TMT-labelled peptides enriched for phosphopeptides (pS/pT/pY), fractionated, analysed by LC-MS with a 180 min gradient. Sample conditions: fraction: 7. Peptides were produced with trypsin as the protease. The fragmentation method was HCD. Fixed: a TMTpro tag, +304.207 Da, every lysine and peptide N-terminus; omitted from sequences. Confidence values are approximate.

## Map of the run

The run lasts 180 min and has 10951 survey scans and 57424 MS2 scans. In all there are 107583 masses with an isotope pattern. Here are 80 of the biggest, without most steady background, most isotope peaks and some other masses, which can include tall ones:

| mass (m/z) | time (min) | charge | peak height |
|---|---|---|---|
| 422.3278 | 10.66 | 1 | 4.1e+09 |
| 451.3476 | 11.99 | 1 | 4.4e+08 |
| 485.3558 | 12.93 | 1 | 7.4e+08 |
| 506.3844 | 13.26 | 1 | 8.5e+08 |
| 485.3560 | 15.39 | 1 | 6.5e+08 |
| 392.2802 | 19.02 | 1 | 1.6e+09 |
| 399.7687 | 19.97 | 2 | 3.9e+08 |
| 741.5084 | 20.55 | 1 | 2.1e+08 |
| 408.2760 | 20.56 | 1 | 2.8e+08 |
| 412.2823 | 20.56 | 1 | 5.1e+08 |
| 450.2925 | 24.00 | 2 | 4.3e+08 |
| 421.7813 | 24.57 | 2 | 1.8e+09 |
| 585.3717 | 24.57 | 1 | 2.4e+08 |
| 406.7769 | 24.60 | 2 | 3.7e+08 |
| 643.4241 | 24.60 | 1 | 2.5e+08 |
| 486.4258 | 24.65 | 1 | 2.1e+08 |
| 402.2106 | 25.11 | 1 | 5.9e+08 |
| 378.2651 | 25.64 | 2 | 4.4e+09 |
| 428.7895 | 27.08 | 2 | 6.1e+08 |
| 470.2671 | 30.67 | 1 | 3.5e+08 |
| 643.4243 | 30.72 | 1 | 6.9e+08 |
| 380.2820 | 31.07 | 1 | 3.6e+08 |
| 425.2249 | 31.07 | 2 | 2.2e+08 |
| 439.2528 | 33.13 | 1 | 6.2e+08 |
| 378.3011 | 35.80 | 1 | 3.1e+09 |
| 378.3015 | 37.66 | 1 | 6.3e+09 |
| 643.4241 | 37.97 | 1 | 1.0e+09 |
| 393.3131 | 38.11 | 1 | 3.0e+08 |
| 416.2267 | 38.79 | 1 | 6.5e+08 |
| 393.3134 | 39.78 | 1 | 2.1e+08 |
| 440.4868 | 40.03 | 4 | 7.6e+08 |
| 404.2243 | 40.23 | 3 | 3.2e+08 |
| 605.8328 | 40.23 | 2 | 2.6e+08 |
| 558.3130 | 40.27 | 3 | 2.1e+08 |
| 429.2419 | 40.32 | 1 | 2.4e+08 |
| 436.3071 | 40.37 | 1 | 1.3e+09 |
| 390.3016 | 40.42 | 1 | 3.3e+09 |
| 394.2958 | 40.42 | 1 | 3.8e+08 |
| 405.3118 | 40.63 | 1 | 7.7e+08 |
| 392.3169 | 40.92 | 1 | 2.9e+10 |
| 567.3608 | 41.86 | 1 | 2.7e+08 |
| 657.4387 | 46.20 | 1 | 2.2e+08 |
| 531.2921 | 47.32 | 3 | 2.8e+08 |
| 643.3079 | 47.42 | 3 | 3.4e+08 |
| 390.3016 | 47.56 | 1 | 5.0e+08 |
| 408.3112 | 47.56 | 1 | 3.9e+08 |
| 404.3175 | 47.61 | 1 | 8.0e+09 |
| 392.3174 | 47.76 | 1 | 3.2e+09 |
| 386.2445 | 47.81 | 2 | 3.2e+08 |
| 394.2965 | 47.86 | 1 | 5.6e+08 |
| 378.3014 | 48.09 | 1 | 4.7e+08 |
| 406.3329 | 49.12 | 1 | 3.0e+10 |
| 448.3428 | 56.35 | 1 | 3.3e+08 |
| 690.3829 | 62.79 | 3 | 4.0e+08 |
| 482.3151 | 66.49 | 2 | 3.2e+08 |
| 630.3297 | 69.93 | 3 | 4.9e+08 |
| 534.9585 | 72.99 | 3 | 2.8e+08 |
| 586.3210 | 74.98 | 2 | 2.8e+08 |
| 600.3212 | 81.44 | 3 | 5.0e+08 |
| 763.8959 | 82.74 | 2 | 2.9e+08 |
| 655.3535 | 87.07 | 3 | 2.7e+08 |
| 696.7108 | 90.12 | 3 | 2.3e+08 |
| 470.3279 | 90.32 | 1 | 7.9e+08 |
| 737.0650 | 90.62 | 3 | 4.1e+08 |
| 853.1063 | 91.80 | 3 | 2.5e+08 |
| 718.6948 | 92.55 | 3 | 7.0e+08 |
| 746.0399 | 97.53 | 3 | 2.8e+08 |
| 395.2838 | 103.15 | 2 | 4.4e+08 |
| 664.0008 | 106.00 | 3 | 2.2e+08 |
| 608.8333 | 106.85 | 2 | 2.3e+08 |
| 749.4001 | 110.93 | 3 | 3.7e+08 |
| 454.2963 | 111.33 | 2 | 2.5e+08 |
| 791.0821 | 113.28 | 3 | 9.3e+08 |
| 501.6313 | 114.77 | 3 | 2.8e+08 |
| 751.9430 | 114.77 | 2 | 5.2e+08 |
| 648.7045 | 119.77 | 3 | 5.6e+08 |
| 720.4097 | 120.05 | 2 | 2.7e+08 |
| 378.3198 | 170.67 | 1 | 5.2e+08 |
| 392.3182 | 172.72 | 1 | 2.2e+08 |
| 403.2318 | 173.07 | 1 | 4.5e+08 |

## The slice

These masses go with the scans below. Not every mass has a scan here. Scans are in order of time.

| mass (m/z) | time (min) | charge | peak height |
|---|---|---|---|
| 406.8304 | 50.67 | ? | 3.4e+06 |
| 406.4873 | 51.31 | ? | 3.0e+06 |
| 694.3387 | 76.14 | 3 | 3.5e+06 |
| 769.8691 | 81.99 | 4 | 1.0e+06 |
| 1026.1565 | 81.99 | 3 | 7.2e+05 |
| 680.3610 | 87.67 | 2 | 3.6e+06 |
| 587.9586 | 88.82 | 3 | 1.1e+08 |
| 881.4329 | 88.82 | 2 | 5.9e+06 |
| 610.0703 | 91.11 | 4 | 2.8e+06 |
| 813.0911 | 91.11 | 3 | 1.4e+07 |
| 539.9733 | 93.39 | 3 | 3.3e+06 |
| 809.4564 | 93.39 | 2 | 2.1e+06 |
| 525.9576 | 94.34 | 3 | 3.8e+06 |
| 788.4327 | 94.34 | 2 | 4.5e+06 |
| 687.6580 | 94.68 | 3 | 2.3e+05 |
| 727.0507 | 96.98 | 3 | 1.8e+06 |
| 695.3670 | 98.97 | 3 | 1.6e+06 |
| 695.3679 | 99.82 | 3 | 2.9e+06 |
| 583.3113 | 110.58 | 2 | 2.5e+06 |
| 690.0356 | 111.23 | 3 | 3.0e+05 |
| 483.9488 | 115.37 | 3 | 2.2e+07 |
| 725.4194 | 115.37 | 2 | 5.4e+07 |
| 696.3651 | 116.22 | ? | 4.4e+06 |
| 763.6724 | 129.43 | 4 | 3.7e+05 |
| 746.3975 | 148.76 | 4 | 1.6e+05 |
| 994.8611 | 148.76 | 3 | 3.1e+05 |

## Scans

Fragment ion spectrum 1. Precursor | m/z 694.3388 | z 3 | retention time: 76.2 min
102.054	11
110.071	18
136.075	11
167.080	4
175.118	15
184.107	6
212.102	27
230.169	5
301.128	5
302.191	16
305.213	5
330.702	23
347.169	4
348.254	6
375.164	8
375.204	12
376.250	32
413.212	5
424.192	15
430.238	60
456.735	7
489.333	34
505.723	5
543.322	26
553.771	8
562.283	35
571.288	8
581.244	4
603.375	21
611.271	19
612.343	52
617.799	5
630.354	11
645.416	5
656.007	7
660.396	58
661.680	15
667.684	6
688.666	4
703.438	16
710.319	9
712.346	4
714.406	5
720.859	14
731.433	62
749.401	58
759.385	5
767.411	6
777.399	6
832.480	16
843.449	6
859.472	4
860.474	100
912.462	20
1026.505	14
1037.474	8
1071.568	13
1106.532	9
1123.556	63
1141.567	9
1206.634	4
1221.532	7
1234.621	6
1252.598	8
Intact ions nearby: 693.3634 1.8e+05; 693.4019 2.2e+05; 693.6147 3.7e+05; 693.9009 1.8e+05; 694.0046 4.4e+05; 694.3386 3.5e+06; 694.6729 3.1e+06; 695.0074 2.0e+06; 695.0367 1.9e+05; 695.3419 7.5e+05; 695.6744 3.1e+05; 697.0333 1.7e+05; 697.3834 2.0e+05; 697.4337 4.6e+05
Potential peptides:
1) ALNGAEPNYHS[Phospho]LPSAR (confident, 99%)
Ions assigned:
- 102.054: imm(E)
- 110.071: imm(H)
- 136.075: imm(Y)
- 175.118: y1+
- 184.107: PN-CO internal
- 212.102: PN internal
- 301.128: YH internal
- 305.213: tag ion
- 348.254: a1+
- 375.164: PNY internal
- 375.204: y7-H3PO4++
- 376.250: b1+
- 413.212: y4-NH3+
- 424.192: y7++
- 430.238: y4+
- 456.735: y8-H3PO4++
- 489.333: b2+
- 505.723: y8++
- 543.322: y5+
- 562.283: y10-H3PO4++
- 603.375: b3+
- 611.271: y10++
- 612.343: y6-H3PO4+
- 660.396: b4+
- 661.680: precursor-H3PO4+++
- 688.666: precursor-NH3+++
- 703.438: a5+
- 710.319: y6+
- 714.406: b5-NH3+
- 720.859: b11-H3PO4++
- 731.433: b5+
- 749.401: y7-H3PO4+
- 777.399: b12-H3PO4++
- 832.480: a6+
- 843.449: b6-NH3+
- 860.474: b6+
- 912.462: y8-H3PO4+
- 1026.505: y9-H3PO4+
- 1071.568: b8+
- 1123.556: y10-H3PO4+
- 1206.634: a9+
- 1221.532: y10+
- 1234.621: b9+
- 1252.598: y11-H3PO4+

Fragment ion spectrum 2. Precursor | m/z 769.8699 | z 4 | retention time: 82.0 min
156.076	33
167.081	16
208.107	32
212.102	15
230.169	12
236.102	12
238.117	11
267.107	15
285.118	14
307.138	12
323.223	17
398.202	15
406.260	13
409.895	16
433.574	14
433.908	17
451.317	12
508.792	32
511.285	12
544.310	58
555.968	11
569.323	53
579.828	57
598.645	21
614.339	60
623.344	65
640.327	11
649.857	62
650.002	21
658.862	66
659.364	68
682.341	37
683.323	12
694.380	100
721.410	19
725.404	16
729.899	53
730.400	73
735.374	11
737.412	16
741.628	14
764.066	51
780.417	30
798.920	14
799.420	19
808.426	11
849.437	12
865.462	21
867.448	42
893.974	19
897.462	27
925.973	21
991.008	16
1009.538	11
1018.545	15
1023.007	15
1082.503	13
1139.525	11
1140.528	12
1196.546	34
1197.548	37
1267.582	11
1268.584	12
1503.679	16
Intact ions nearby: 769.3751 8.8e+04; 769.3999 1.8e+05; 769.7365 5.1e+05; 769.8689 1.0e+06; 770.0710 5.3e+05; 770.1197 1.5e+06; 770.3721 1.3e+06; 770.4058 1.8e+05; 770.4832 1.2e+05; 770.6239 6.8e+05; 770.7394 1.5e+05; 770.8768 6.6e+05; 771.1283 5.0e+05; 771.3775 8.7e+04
Potential peptides:
1) RPAASSAAAASAAASS[Phospho]PAGGGGEAQELLEH (fairly confident, 85%)
2) RPAASSAAAASAAAS[Phospho]SPAGGGGEAQELLEH (doubtful, 10%)
Ions assigned (first sequence):
- 156.076: y1+
- 267.107: y2-H2O+
- 285.118: y2+
- 398.202: y3+
- 508.792: b8++
- 511.285: y4+
- 544.310: b9++
- 579.828: b10++
- 614.339: b11-H2O++
- 623.344: b11++
- 640.327: y5+
- 649.857: b12-H2O++
- 658.862: b12++
- 659.364: b12++ 13C
- 694.380: b13++
- 729.899: b14++
- 730.400: b14++ 13C
- 1082.503: y10+
- 1139.525: y11+
- 1140.528: y11+ 13C
- 1196.546: y12+
- 1197.548: y12+ 13C
- 1267.582: y13+
- 1268.584: y13+ 13C

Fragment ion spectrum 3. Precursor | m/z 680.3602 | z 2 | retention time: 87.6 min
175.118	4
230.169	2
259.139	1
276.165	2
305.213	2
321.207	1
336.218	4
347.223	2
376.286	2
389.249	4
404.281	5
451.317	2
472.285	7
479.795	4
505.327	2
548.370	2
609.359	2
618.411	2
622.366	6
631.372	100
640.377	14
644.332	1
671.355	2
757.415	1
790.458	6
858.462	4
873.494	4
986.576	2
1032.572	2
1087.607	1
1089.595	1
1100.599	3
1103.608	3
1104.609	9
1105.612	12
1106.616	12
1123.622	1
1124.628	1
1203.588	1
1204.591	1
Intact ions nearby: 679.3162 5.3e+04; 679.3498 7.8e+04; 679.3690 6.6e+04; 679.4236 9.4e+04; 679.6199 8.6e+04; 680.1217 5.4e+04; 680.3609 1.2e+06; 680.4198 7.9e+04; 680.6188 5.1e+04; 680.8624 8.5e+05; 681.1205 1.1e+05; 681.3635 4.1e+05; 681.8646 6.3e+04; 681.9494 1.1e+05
Potential peptides:
1) VTLGDT[Phospho]LTR (confident, 99%)
Ions assigned:
- 175.118: y1+
- 259.139: y2-NH3+
- 276.165: y2+
- 305.213: tag ion
- 376.286: a1+
- 389.249: y3+
- 404.281: b1+
- 472.285: y4-H3PO4+
- 505.327: b2+
- 618.411: b3+
- 631.372: precursor-H3PO4++
- 644.332: y6-H3PO4+
- 671.355: precursor-H2O++
- 757.415: y7-H3PO4+
- 790.458: b5+
- 858.462: y8-H3PO4+
- 873.494: b6-H3PO4+
- 986.576: b7-H3PO4+

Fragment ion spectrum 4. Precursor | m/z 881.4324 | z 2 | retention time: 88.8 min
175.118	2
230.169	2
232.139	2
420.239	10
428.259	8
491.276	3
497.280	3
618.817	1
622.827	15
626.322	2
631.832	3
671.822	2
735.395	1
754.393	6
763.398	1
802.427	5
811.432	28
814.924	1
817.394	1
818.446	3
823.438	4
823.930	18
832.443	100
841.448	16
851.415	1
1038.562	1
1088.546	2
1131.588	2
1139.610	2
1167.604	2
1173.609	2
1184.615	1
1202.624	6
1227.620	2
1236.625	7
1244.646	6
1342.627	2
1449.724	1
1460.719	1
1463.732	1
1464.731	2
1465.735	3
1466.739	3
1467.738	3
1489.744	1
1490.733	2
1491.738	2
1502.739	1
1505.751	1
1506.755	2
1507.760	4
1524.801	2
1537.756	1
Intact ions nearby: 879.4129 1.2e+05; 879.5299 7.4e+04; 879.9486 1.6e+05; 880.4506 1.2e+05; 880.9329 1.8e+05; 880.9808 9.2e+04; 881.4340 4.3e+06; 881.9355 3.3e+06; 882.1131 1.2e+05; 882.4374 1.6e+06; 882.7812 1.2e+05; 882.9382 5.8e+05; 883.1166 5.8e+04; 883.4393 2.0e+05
Potential peptides:
1) DAPFFRES[Phospho]PVGR (confident, 99%)
Ions assigned:
- 175.118: y1+
- 232.139: y2+
- 420.239: b1+
- 428.259: y4+
- 491.276: b2+
- 497.280: y5-H3PO4+
- 618.817: b8-H3PO4++
- 622.827: y11-H3PO4++
- 626.322: y6-H3PO4+
- 735.395: b4+
- 832.443: precursor-H3PO4++
- 1038.562: b6+
- 1139.610: a7+
- 1167.604: b7+
- 1173.609: y10-H3PO4+
- 1236.625: b8-H3PO4+
- 1244.646: y11-H3PO4+
- 1342.627: y11+

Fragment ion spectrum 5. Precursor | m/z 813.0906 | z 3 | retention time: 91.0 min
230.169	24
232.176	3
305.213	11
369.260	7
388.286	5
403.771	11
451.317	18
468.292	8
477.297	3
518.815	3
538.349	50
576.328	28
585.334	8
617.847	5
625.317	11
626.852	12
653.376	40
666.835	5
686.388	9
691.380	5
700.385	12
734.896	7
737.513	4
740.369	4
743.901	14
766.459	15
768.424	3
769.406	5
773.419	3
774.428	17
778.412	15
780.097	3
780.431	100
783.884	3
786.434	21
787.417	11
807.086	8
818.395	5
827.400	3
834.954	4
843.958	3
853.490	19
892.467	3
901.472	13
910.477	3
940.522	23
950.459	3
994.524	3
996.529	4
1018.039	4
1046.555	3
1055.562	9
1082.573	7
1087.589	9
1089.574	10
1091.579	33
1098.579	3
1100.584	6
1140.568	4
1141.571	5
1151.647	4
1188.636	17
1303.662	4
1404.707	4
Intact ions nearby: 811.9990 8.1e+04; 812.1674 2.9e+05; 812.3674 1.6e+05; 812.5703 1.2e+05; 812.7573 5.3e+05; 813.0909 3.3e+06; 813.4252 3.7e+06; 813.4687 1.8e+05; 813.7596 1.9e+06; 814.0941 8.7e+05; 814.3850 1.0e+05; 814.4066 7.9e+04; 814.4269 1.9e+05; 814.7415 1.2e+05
Potential peptides:
1) KS[Phospho]ETDTFSSIDSK (confident, 98%)
Ions assigned:
- 305.213: tag ion
- 369.260: b1++
- 403.771: b2-H3PO4++
- 451.317: y1+
- 468.292: b3-H3PO4++
- 518.815: b4-H3PO4++
- 538.349: y2+
- 576.328: b5-H3PO4++
- 625.317: b5++
- 626.852: b6-H3PO4++
- 653.376: y3+
- 666.835: b6-H2O++
- 700.385: b7-H3PO4++
- 737.513: b1+
- 740.369: b7-H2O++
- 743.901: b8-H3PO4++
- 766.459: y4+
- 780.431: precursor-H3PO4+++
- 783.884: b8-H2O++
- 787.417: b9-H3PO4++
- 807.086: precursor-H2O+++
- 827.400: b9-H2O++
- 843.958: b10-H3PO4++
- 853.490: y5+
- 901.472: b11-H3PO4++
- 940.522: y6+
- 950.459: b11++
- 1087.589: y7+
- 1151.647: b5-H3PO4+
- 1188.636: y8+
- 1303.662: y9+
- 1404.707: y10+

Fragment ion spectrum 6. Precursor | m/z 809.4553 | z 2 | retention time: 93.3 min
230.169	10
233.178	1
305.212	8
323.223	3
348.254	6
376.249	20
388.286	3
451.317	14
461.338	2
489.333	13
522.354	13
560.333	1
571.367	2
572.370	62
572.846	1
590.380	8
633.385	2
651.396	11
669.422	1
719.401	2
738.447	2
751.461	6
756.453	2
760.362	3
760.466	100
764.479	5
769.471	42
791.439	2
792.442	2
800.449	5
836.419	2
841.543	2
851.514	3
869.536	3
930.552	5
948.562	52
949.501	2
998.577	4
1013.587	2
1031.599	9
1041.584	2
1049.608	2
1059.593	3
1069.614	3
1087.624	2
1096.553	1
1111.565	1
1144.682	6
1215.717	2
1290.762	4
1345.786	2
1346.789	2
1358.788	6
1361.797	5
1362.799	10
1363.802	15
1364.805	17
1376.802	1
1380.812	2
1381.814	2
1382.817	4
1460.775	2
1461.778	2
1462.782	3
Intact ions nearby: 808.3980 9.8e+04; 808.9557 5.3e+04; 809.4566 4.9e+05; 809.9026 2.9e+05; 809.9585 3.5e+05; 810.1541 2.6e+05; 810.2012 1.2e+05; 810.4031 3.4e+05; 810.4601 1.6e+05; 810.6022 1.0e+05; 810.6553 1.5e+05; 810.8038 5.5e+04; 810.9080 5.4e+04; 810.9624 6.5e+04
Potential peptides:
1) ALT[Phospho]PSIEAK (confident, 99%)
Ions assigned:
- 305.212: tag ion
- 348.254: a1+
- 376.249: b1+
- 451.317: y1+
- 461.338: a2+
- 489.333: b2+
- 522.354: y2+
- 572.370: b3-H3PO4+
- 572.846: y8-H3PO4++
- 633.385: y3-H2O+
- 651.396: y3+
- 669.422: b4-H3PO4+
- 756.453: b5-H3PO4+
- 760.466: precursor-H3PO4++
- 764.479: y4+
- 800.449: precursor-H2O++
- 836.419: b5-H2O+
- 851.514: y5+
- 869.536: b6-H3PO4+
- 930.552: y6-H2O+
- 948.562: y6+
- 949.501: b6-H2O+
- 998.577: b7-H3PO4+
- 1031.599: y7-H3PO4+
- 1069.614: b8-H3PO4+
- 1096.553: b7+
- 1111.565: y7-H2O+
- 1144.682: y8-H3PO4+

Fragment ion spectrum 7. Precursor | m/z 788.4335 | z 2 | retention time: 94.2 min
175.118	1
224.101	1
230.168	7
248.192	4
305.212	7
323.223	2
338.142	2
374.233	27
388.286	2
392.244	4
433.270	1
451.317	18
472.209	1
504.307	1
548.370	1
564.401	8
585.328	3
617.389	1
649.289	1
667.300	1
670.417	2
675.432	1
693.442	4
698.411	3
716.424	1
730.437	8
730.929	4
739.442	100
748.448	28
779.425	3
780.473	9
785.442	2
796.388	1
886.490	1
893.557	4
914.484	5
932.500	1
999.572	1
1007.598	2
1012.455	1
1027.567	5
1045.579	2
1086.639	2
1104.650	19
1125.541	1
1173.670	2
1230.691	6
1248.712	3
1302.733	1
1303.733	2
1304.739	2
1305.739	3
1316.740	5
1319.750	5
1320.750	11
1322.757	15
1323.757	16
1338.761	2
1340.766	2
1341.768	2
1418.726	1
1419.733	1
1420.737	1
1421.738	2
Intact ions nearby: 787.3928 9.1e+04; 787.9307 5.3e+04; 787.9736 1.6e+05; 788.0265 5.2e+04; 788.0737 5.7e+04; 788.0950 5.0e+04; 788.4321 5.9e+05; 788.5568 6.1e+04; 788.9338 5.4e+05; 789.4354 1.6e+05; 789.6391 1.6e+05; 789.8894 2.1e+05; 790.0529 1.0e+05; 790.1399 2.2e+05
Potential peptides:
1) S[Phospho]PNLSEIK (confident, 99%)
Ions assigned:
- 305.212: tag ion
- 451.317: y1+
- 472.209: b1+
- 504.307: y6++
- 564.401: y2+
- 585.328: b3-H3PO4+
- 675.432: y3-H2O+
- 693.442: y3+
- 698.411: b4-H3PO4+
- 739.442: precursor-H3PO4++
- 779.425: precursor-H2O++
- 780.473: y4+
- 785.442: b5-H3PO4+
- 796.388: b4+
- 893.557: y5+
- 914.484: b6-H3PO4+
- 1007.598: y6+
- 1012.455: b6+
- 1027.567: b7-H3PO4+
- 1086.639: y7-H2O+
- 1104.650: y7+
- 1125.541: b7+

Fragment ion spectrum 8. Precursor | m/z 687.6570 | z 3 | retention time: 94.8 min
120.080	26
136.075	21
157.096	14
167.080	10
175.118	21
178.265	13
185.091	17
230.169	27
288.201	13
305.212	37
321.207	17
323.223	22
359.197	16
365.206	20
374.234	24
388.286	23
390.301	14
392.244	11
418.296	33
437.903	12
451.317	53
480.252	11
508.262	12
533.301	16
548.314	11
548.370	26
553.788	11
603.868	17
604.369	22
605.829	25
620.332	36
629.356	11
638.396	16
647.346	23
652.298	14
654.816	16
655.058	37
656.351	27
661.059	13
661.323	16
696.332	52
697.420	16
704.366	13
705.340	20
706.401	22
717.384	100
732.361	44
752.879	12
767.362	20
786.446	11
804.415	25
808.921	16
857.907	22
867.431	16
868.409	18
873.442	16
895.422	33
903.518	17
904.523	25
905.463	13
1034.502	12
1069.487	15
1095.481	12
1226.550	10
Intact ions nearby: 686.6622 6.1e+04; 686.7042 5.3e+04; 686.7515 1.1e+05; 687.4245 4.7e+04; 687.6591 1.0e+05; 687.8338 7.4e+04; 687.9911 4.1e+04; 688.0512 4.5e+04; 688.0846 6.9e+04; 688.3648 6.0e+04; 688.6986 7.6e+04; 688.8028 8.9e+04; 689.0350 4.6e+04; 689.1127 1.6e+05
Potential peptides:
1) IY[Phospho]AYPSNTASETGFR (confident, 99%)
Ions assigned:
- 120.080: imm(F)
- 136.075: imm(Y)
- 175.118: y1+
- 305.212: tag ion
- 390.301: a1+
- 418.296: b1+
- 480.252: y4+
- 661.323: b2+
- 696.332: y6+
- 704.366: a3+
- 732.361: b3+
- 767.362: y7+
- 867.431: a4+
- 868.409: y8+
- 895.422: b4+
- 1069.487: y10+

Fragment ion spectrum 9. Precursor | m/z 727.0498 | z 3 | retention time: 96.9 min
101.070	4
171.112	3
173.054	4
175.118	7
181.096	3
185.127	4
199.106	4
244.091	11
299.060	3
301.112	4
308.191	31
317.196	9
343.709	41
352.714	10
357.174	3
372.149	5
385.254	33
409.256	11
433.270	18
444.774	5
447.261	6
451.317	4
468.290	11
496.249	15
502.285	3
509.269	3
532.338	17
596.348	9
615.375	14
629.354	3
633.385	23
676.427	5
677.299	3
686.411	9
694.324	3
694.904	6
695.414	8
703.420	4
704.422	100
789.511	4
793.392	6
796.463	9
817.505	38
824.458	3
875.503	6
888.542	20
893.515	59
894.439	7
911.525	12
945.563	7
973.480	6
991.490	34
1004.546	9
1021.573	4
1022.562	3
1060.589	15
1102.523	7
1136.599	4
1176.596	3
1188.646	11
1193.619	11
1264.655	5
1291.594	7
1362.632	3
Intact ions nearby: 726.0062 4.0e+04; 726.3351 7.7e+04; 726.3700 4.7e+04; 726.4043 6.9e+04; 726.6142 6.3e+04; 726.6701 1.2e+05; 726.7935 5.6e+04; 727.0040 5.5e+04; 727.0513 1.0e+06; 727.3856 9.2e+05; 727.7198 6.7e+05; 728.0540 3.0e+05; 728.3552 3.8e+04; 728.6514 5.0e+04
Potential peptides:
1) QVTALAGDQPTVQT[Phospho]PLR (confident, 99%)
Ions assigned:
- 101.070: imm(Q)
- 171.112: PT-CO internal
- 173.054: GD internal
- 175.118: y1+
- 181.096: PT-H2O internal
- 185.127: AL internal
- 199.106: PT internal
- 244.091: DQ internal
- 301.112: GDQ internal
- 357.174: LAGD internal
- 372.149: AGDQ internal
- 385.254: y3+
- 433.270: b1+
- 447.261: y8-H3PO4++
- 468.290: y4-H3PO4+
- 496.249: y8++
- 532.338: b2+
- 596.348: y5-H3PO4+
- 615.375: b3-H2O+
- 633.385: b3+
- 676.427: a4+
- 677.299: y5-NH3+
- 686.411: b4-H2O+
- 694.324: y5+
- 695.414: y6-H3PO4+
- 704.422: b4+
- 789.511: a5+
- 793.392: y6+
- 796.463: y7-H3PO4+
- 817.505: b5+
- 888.542: b6+
- 893.515: y8-H3PO4+
- 894.439: y7+
- 945.563: b7+
- 973.480: y8-H2O+
- 991.490: y8+
- 1021.573: y9-H3PO4+
- 1060.589: b8+
- 1102.523: y9-NH3+
- 1136.599: y10-H3PO4+
- 1188.646: b9+
- 1193.619: y11-H3PO4+
- 1264.655: y12-H3PO4+
- 1291.594: y11+
- 1362.632: y12+

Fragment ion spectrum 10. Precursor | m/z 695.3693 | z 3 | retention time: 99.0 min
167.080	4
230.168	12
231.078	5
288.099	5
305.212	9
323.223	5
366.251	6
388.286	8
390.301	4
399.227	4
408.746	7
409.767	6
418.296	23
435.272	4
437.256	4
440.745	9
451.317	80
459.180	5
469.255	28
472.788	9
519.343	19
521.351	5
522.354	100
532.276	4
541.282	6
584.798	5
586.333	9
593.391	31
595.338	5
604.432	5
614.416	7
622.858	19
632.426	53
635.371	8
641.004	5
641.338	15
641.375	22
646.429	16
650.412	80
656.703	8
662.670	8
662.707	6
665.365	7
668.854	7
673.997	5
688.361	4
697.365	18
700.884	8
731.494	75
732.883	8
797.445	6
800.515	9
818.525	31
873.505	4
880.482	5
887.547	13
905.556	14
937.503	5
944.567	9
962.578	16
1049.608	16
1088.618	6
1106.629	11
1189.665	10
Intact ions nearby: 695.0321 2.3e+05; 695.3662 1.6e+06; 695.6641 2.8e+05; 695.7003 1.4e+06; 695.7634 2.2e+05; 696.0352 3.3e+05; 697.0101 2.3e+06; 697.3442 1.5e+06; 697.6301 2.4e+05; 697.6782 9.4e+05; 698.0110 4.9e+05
Potential peptides:
1) ITLVSSGSGT[Phospho]M[Oxidation]GAAK (confident, 99%)
Ions assigned:
- 305.212: tag ion
- 390.301: a1+
- 399.227: y5++
- 418.296: b1+
- 440.745: y6-H3PO4++
- 451.317: y1+
- 469.255: y7-H3PO4++
- 519.343: b2+
- 522.354: y2+
- 541.282: y9-H3PO4++
- 584.798: y10-H3PO4++
- 593.391: y3+
- 604.432: a3+
- 614.416: b3-H2O+
- 632.426: b3+
- 650.412: y4+
- 662.707: precursor-H3PO4+++
- 731.494: b4+
- 797.445: y5+
- 800.515: b5-H2O+
- 818.525: b5+
- 880.482: y6-H3PO4+
- 887.547: b6-H2O+
- 905.556: b6+
- 937.503: y7-H3PO4+
- 944.567: b7-H2O+
- 962.578: b7+
- 1049.608: b8+
- 1088.618: b9-H2O+
- 1106.629: b9+
- 1189.665: b10-H3PO4+

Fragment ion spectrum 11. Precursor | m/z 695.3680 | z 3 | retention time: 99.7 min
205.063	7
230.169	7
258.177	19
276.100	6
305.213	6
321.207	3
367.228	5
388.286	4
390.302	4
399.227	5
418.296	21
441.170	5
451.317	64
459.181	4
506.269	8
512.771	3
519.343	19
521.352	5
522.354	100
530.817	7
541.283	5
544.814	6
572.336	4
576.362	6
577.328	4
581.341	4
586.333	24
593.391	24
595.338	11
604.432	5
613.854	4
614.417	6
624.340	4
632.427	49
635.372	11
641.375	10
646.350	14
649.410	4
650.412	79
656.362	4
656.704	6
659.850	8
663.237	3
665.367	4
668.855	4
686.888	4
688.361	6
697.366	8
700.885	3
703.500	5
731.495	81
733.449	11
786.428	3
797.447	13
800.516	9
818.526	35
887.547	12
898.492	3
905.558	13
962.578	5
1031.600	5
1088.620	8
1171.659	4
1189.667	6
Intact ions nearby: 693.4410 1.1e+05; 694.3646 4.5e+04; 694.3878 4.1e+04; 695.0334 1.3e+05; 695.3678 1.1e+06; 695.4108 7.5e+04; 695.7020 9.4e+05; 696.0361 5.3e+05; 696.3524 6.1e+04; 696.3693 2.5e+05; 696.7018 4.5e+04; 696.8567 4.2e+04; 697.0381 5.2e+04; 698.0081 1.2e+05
Same precursor as scan 10. A modification may sit on another residue here, which would move the fragments between the two sites. The peaks in common include scan 10's b6+, b7+, y1+, y2+, y3+, y4+, y5+ and y5++.
Potential peptides:
1) ITLVSSGS[Phospho]GTM[Oxidation]GAAK (confident, 99%)
Ions assigned:
- 205.063: M[Oxidation]G internal
- 276.100: M[Oxidation]GA internal
- 305.213: tag ion
- 367.228: y5-CH4SO++
- 390.302: a1+
- 399.227: y5++
- 418.296: b1+
- 451.317: y1+
- 512.771: y8-H3PO4++
- 519.343: b2+
- 522.354: y2+
- 541.283: y9-H3PO4++
- 576.362: y3-NH3+
- 593.391: y3+
- 604.432: a3+
- 614.417: b3-H2O+
- 632.427: b3+
- 650.412: y4+
- 703.500: a4+
- 731.495: b4+
- 733.449: y5-CH4SO+
- 797.447: y5+
- 800.516: b5-H2O+
- 818.526: b5+
- 887.547: b6-H2O+
- 898.492: y6+
- 905.558: b6+
- 962.578: b7+
- 1031.600: b8-H3PO4+
- 1088.620: b9-H3PO4+
- 1189.667: b10-H3PO4+

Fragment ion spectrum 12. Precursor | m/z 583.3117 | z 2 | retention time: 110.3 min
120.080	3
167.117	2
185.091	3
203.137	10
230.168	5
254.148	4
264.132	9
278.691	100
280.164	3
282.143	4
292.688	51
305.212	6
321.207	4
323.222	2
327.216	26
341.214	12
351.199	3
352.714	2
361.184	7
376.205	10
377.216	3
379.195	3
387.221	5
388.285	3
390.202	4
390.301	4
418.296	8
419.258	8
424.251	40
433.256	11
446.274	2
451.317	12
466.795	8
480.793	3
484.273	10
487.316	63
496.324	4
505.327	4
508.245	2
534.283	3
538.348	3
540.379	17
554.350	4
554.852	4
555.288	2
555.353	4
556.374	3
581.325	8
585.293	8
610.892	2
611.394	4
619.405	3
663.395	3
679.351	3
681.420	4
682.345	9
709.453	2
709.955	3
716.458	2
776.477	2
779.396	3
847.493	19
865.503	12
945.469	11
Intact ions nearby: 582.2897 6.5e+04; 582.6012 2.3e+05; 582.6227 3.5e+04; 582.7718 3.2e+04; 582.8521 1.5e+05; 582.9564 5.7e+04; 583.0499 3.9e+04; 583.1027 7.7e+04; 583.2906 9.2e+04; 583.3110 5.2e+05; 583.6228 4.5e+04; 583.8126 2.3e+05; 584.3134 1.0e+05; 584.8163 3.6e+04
Potential peptides:
1) LS[Phospho]PPPSLA (confident, 99%)
Ions assigned:
- 203.137: y2+
- 264.132: PPS-H2O internal
- 282.143: PPS internal
- 305.212: tag ion
- 379.195: PPPS internal
- 387.221: y4+
- 390.301: a1+
- 418.296: b1+
- 484.273: y5+
- 487.316: b2-H3PO4+
- 581.325: y6+
- 585.293: b2+
- 681.420: b4-H3PO4+
- 682.345: b3+
- 779.396: b4+
- 865.503: b6-H3PO4+
- 945.469: b6-H2O+

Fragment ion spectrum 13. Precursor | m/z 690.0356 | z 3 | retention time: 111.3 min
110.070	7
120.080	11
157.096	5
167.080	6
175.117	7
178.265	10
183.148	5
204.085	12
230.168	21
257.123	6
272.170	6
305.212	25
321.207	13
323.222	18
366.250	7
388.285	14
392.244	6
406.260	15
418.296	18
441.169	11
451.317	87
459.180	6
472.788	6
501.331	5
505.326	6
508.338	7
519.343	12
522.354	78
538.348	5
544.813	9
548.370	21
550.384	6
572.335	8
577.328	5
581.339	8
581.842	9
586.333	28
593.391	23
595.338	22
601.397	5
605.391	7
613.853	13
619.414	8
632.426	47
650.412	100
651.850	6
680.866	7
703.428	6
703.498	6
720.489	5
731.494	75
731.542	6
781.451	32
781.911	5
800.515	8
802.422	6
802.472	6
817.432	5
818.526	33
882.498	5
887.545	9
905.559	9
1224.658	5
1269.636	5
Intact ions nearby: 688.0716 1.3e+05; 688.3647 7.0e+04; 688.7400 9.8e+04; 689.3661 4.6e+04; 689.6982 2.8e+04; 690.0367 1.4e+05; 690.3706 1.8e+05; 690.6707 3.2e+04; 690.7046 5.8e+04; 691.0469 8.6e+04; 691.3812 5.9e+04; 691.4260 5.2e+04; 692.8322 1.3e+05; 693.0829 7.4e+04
Relative to scan 11, the neutral mass is about 16.00 Da lighter. Shared peaks include that scan's b3+, b4+, b5+, b6+, y1+, y2+, y3+ and y4+. Moved by the same mass: that scan's y5+ to 781.451, y6+ to 882.498.
Potential peptides:
1) ITLVSSGS[Phospho]GTMGAAK (leaning, 65%)
2) ITLVSS[Phospho]GSGTMGAAK (doubtful, 30%)
Ions assigned (first sequence):
- 305.212: tag ion
- 418.296: b1+
- 451.317: y1+
- 501.331: b2-H2O+
- 505.326: y2-NH3+
- 519.343: b2+
- 522.354: y2+
- 593.391: y3+
- 632.426: b3+
- 650.412: y4+
- 703.498: a4+
- 731.494: b4+
- 781.451: y5+
- 800.515: b5-H2O+
- 818.526: b5+
- 882.498: y6+
- 887.545: b6-H2O+
- 905.559: b6+
- 1269.636: b10-H2O+

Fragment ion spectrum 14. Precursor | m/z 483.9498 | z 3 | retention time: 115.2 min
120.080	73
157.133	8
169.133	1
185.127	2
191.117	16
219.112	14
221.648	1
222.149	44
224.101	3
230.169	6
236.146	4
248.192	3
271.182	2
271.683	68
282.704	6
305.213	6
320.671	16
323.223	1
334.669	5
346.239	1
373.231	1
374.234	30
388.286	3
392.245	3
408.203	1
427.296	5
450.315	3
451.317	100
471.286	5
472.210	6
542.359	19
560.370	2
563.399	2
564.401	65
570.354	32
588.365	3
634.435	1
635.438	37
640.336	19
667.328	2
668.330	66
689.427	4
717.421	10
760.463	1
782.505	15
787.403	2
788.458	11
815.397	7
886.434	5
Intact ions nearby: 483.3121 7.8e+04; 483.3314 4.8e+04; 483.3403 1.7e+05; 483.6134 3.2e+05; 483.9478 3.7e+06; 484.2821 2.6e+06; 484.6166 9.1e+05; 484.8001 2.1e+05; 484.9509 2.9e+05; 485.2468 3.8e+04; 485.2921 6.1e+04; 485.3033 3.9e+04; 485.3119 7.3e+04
Potential peptides:
1) S[Phospho]PVFALK (confident, 99%)
Ions assigned:
- 120.080: imm(F)
- 157.133: AL-CO internal
- 185.127: AL internal
- 191.117: FA-CO internal
- 219.112: FA internal
- 282.704: y2++
- 305.213: tag ion
- 451.317: y1+
- 471.286: b2-H3PO4+
- 472.210: b1+
- 564.401: y2+
- 570.354: b3-H3PO4+
- 635.438: y3+
- 640.336: a3+
- 668.330: b3+
- 717.421: b4-H3PO4+
- 782.505: y4+
- 787.403: a4+
- 788.458: b5-H3PO4+
- 815.397: b4+
- 886.434: b5+

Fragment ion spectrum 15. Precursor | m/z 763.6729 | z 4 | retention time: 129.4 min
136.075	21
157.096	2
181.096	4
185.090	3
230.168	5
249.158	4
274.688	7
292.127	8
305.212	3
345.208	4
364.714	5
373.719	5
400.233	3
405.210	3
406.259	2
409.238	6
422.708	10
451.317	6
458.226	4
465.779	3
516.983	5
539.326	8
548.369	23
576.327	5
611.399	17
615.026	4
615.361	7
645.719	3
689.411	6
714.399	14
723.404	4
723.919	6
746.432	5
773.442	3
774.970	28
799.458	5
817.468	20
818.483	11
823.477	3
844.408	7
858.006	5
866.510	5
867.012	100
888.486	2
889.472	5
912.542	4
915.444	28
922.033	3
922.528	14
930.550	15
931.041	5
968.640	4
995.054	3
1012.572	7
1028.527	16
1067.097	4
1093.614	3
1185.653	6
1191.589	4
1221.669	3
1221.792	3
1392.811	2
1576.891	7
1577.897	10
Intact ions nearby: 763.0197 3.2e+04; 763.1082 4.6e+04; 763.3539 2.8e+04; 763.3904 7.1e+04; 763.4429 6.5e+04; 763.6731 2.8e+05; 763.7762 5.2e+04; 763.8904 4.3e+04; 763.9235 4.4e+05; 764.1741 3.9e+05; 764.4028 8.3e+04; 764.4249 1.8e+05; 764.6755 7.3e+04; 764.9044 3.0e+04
Potential peptides:
1) TTS[Phospho]LGALYQPSPTEPRPPLIPK (tentative, 60%)
2) TT[Phospho]SLGALYQPSPTEPRPPLIPK (tentative, 40%)
Ions assigned (first sequence):
- 136.075: imm(Y)
- 157.096: PS-CO internal
- 185.090: PS internal
- 274.688: y2++
- 292.127: YQ internal
- 305.212: tag ion
- 405.210: LYQ internal
- 406.259: b1+
- 451.317: y1+
- 516.983: y11+++
- 548.369: y2+
- 576.327: b3-H3PO4+
- 611.399: y8++
- 689.411: b4-H3PO4+
- 746.432: b5-H3PO4+
- 774.970: y11++
- 817.468: b6-H3PO4+
- 818.483: y12++
- 844.408: b5+
- 858.006: y13-H2O++
- 867.012: y13++
- 915.444: b6+
- 922.033: y14-H2O++
- 922.528: y14-NH3++
- 930.550: b7-H3PO4+
- 931.041: y14++
- 968.640: y6+
- 1012.572: y15++
- 1028.527: b7+
- 1093.614: b8-H3PO4+
- 1191.589: b8+
- 1221.669: b9-H3PO4+
- 1221.792: y8+

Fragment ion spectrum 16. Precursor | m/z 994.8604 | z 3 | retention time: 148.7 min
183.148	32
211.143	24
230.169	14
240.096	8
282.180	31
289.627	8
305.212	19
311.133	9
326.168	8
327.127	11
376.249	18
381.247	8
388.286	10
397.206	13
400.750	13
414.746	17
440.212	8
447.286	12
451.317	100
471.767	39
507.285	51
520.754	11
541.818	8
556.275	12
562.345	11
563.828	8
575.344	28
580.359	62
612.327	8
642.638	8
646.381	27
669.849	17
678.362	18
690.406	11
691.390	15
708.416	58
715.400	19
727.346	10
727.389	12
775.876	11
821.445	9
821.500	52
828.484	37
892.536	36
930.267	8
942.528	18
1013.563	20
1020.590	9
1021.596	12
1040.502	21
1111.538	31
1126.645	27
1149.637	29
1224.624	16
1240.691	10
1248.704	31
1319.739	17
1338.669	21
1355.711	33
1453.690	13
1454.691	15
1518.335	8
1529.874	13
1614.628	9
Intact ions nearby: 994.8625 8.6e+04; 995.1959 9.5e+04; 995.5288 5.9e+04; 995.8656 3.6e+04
Potential peptides:
1) AAQAS[Phospho]LNALNDPIAVEQALQEK (confident, 99%)
Ions assigned:
- 183.148: PI-CO internal
- 211.143: PI internal
- 282.180: PIA internal
- 305.212: tag ion
- 326.168: DPI internal
- 327.127: NDP internal
- 376.249: b1+
- 381.247: PIAV internal
- 397.206: DPIA internal
- 440.212: LNDP internal
- 447.286: b2+
- 451.317: y1+
- 562.345: y2-H2O+
- 575.344: b3+
- 580.359: y2+
- 646.381: b4+
- 690.406: y3-H2O+
- 691.390: y3-NH3+
- 708.416: y3+
- 715.400: b5-H3PO4+
- 821.500: y4+
- 828.484: b6-H3PO4+
- 892.536: y5+
- 942.528: b7-H3PO4+
- 1013.563: b8-H3PO4+
- 1020.590: y6+
- 1021.596: y6+ 13C
- 1040.502: b7+
- 1111.538: b8+
- 1126.645: b9-H3PO4+
- 1149.637: y7+
- 1224.624: b9+
- 1240.691: b10-H3PO4+
- 1248.704: y8+
- 1319.739: y9+
- 1338.669: b10+
- 1355.711: b11-H3PO4+
- 1453.690: b11+
- 1454.691: b11+ 13C
- 1529.874: y11+

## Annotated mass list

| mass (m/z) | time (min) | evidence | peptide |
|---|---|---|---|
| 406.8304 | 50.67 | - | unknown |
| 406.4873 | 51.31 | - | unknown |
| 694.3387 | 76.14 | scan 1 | ALNGAEPNYHS[Phospho]LPSAR |
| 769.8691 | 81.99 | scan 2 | RPAASSAAAASAAASS[Phospho]PAGGGGEAQELLEH (site uncertain) |
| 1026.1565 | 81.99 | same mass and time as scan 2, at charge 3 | RPAASSAAAASAAASS[Phospho]PAGGGGEAQELLEH (site uncertain) |
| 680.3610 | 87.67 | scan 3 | VTLGDT[Phospho]LTR |
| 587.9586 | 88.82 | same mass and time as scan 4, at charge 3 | DAPFFRES[Phospho]PVGR |
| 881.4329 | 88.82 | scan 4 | DAPFFRES[Phospho]PVGR |
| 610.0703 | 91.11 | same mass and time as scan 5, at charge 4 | KS[Phospho]ETDTFSSIDSK |
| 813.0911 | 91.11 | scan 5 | KS[Phospho]ETDTFSSIDSK |
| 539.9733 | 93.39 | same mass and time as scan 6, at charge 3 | ALT[Phospho]PSIEAK |
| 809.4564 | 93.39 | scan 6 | ALT[Phospho]PSIEAK |
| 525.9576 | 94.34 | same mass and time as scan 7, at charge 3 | S[Phospho]PNLSEIK |
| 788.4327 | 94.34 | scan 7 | S[Phospho]PNLSEIK |
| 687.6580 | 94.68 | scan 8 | IY[Phospho]AYPSNTASETGFR |
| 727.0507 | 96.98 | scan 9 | QVTALAGDQPTVQT[Phospho]PLR |
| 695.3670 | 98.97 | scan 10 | ITLVSSGSGT[Phospho]M[Oxidation]GAAK |
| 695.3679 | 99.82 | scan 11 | ITLVSSGS[Phospho]GTM[Oxidation]GAAK |
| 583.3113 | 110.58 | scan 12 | LS[Phospho]PPPSLA |
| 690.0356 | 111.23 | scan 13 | ITLVSSGS[Phospho]GTMGAAK (site uncertain) |
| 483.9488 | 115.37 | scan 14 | S[Phospho]PVFALK |
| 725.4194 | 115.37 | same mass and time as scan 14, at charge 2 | S[Phospho]PVFALK |
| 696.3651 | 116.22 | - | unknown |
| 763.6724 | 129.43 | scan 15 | TTS[Phospho]LGALYQPSPTEPRPPLIPK (site uncertain) |
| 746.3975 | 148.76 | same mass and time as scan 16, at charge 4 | AAQAS[Phospho]LNALNDPIAVEQALQEK |
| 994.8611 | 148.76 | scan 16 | AAQAS[Phospho]LNALNDPIAVEQALQEK |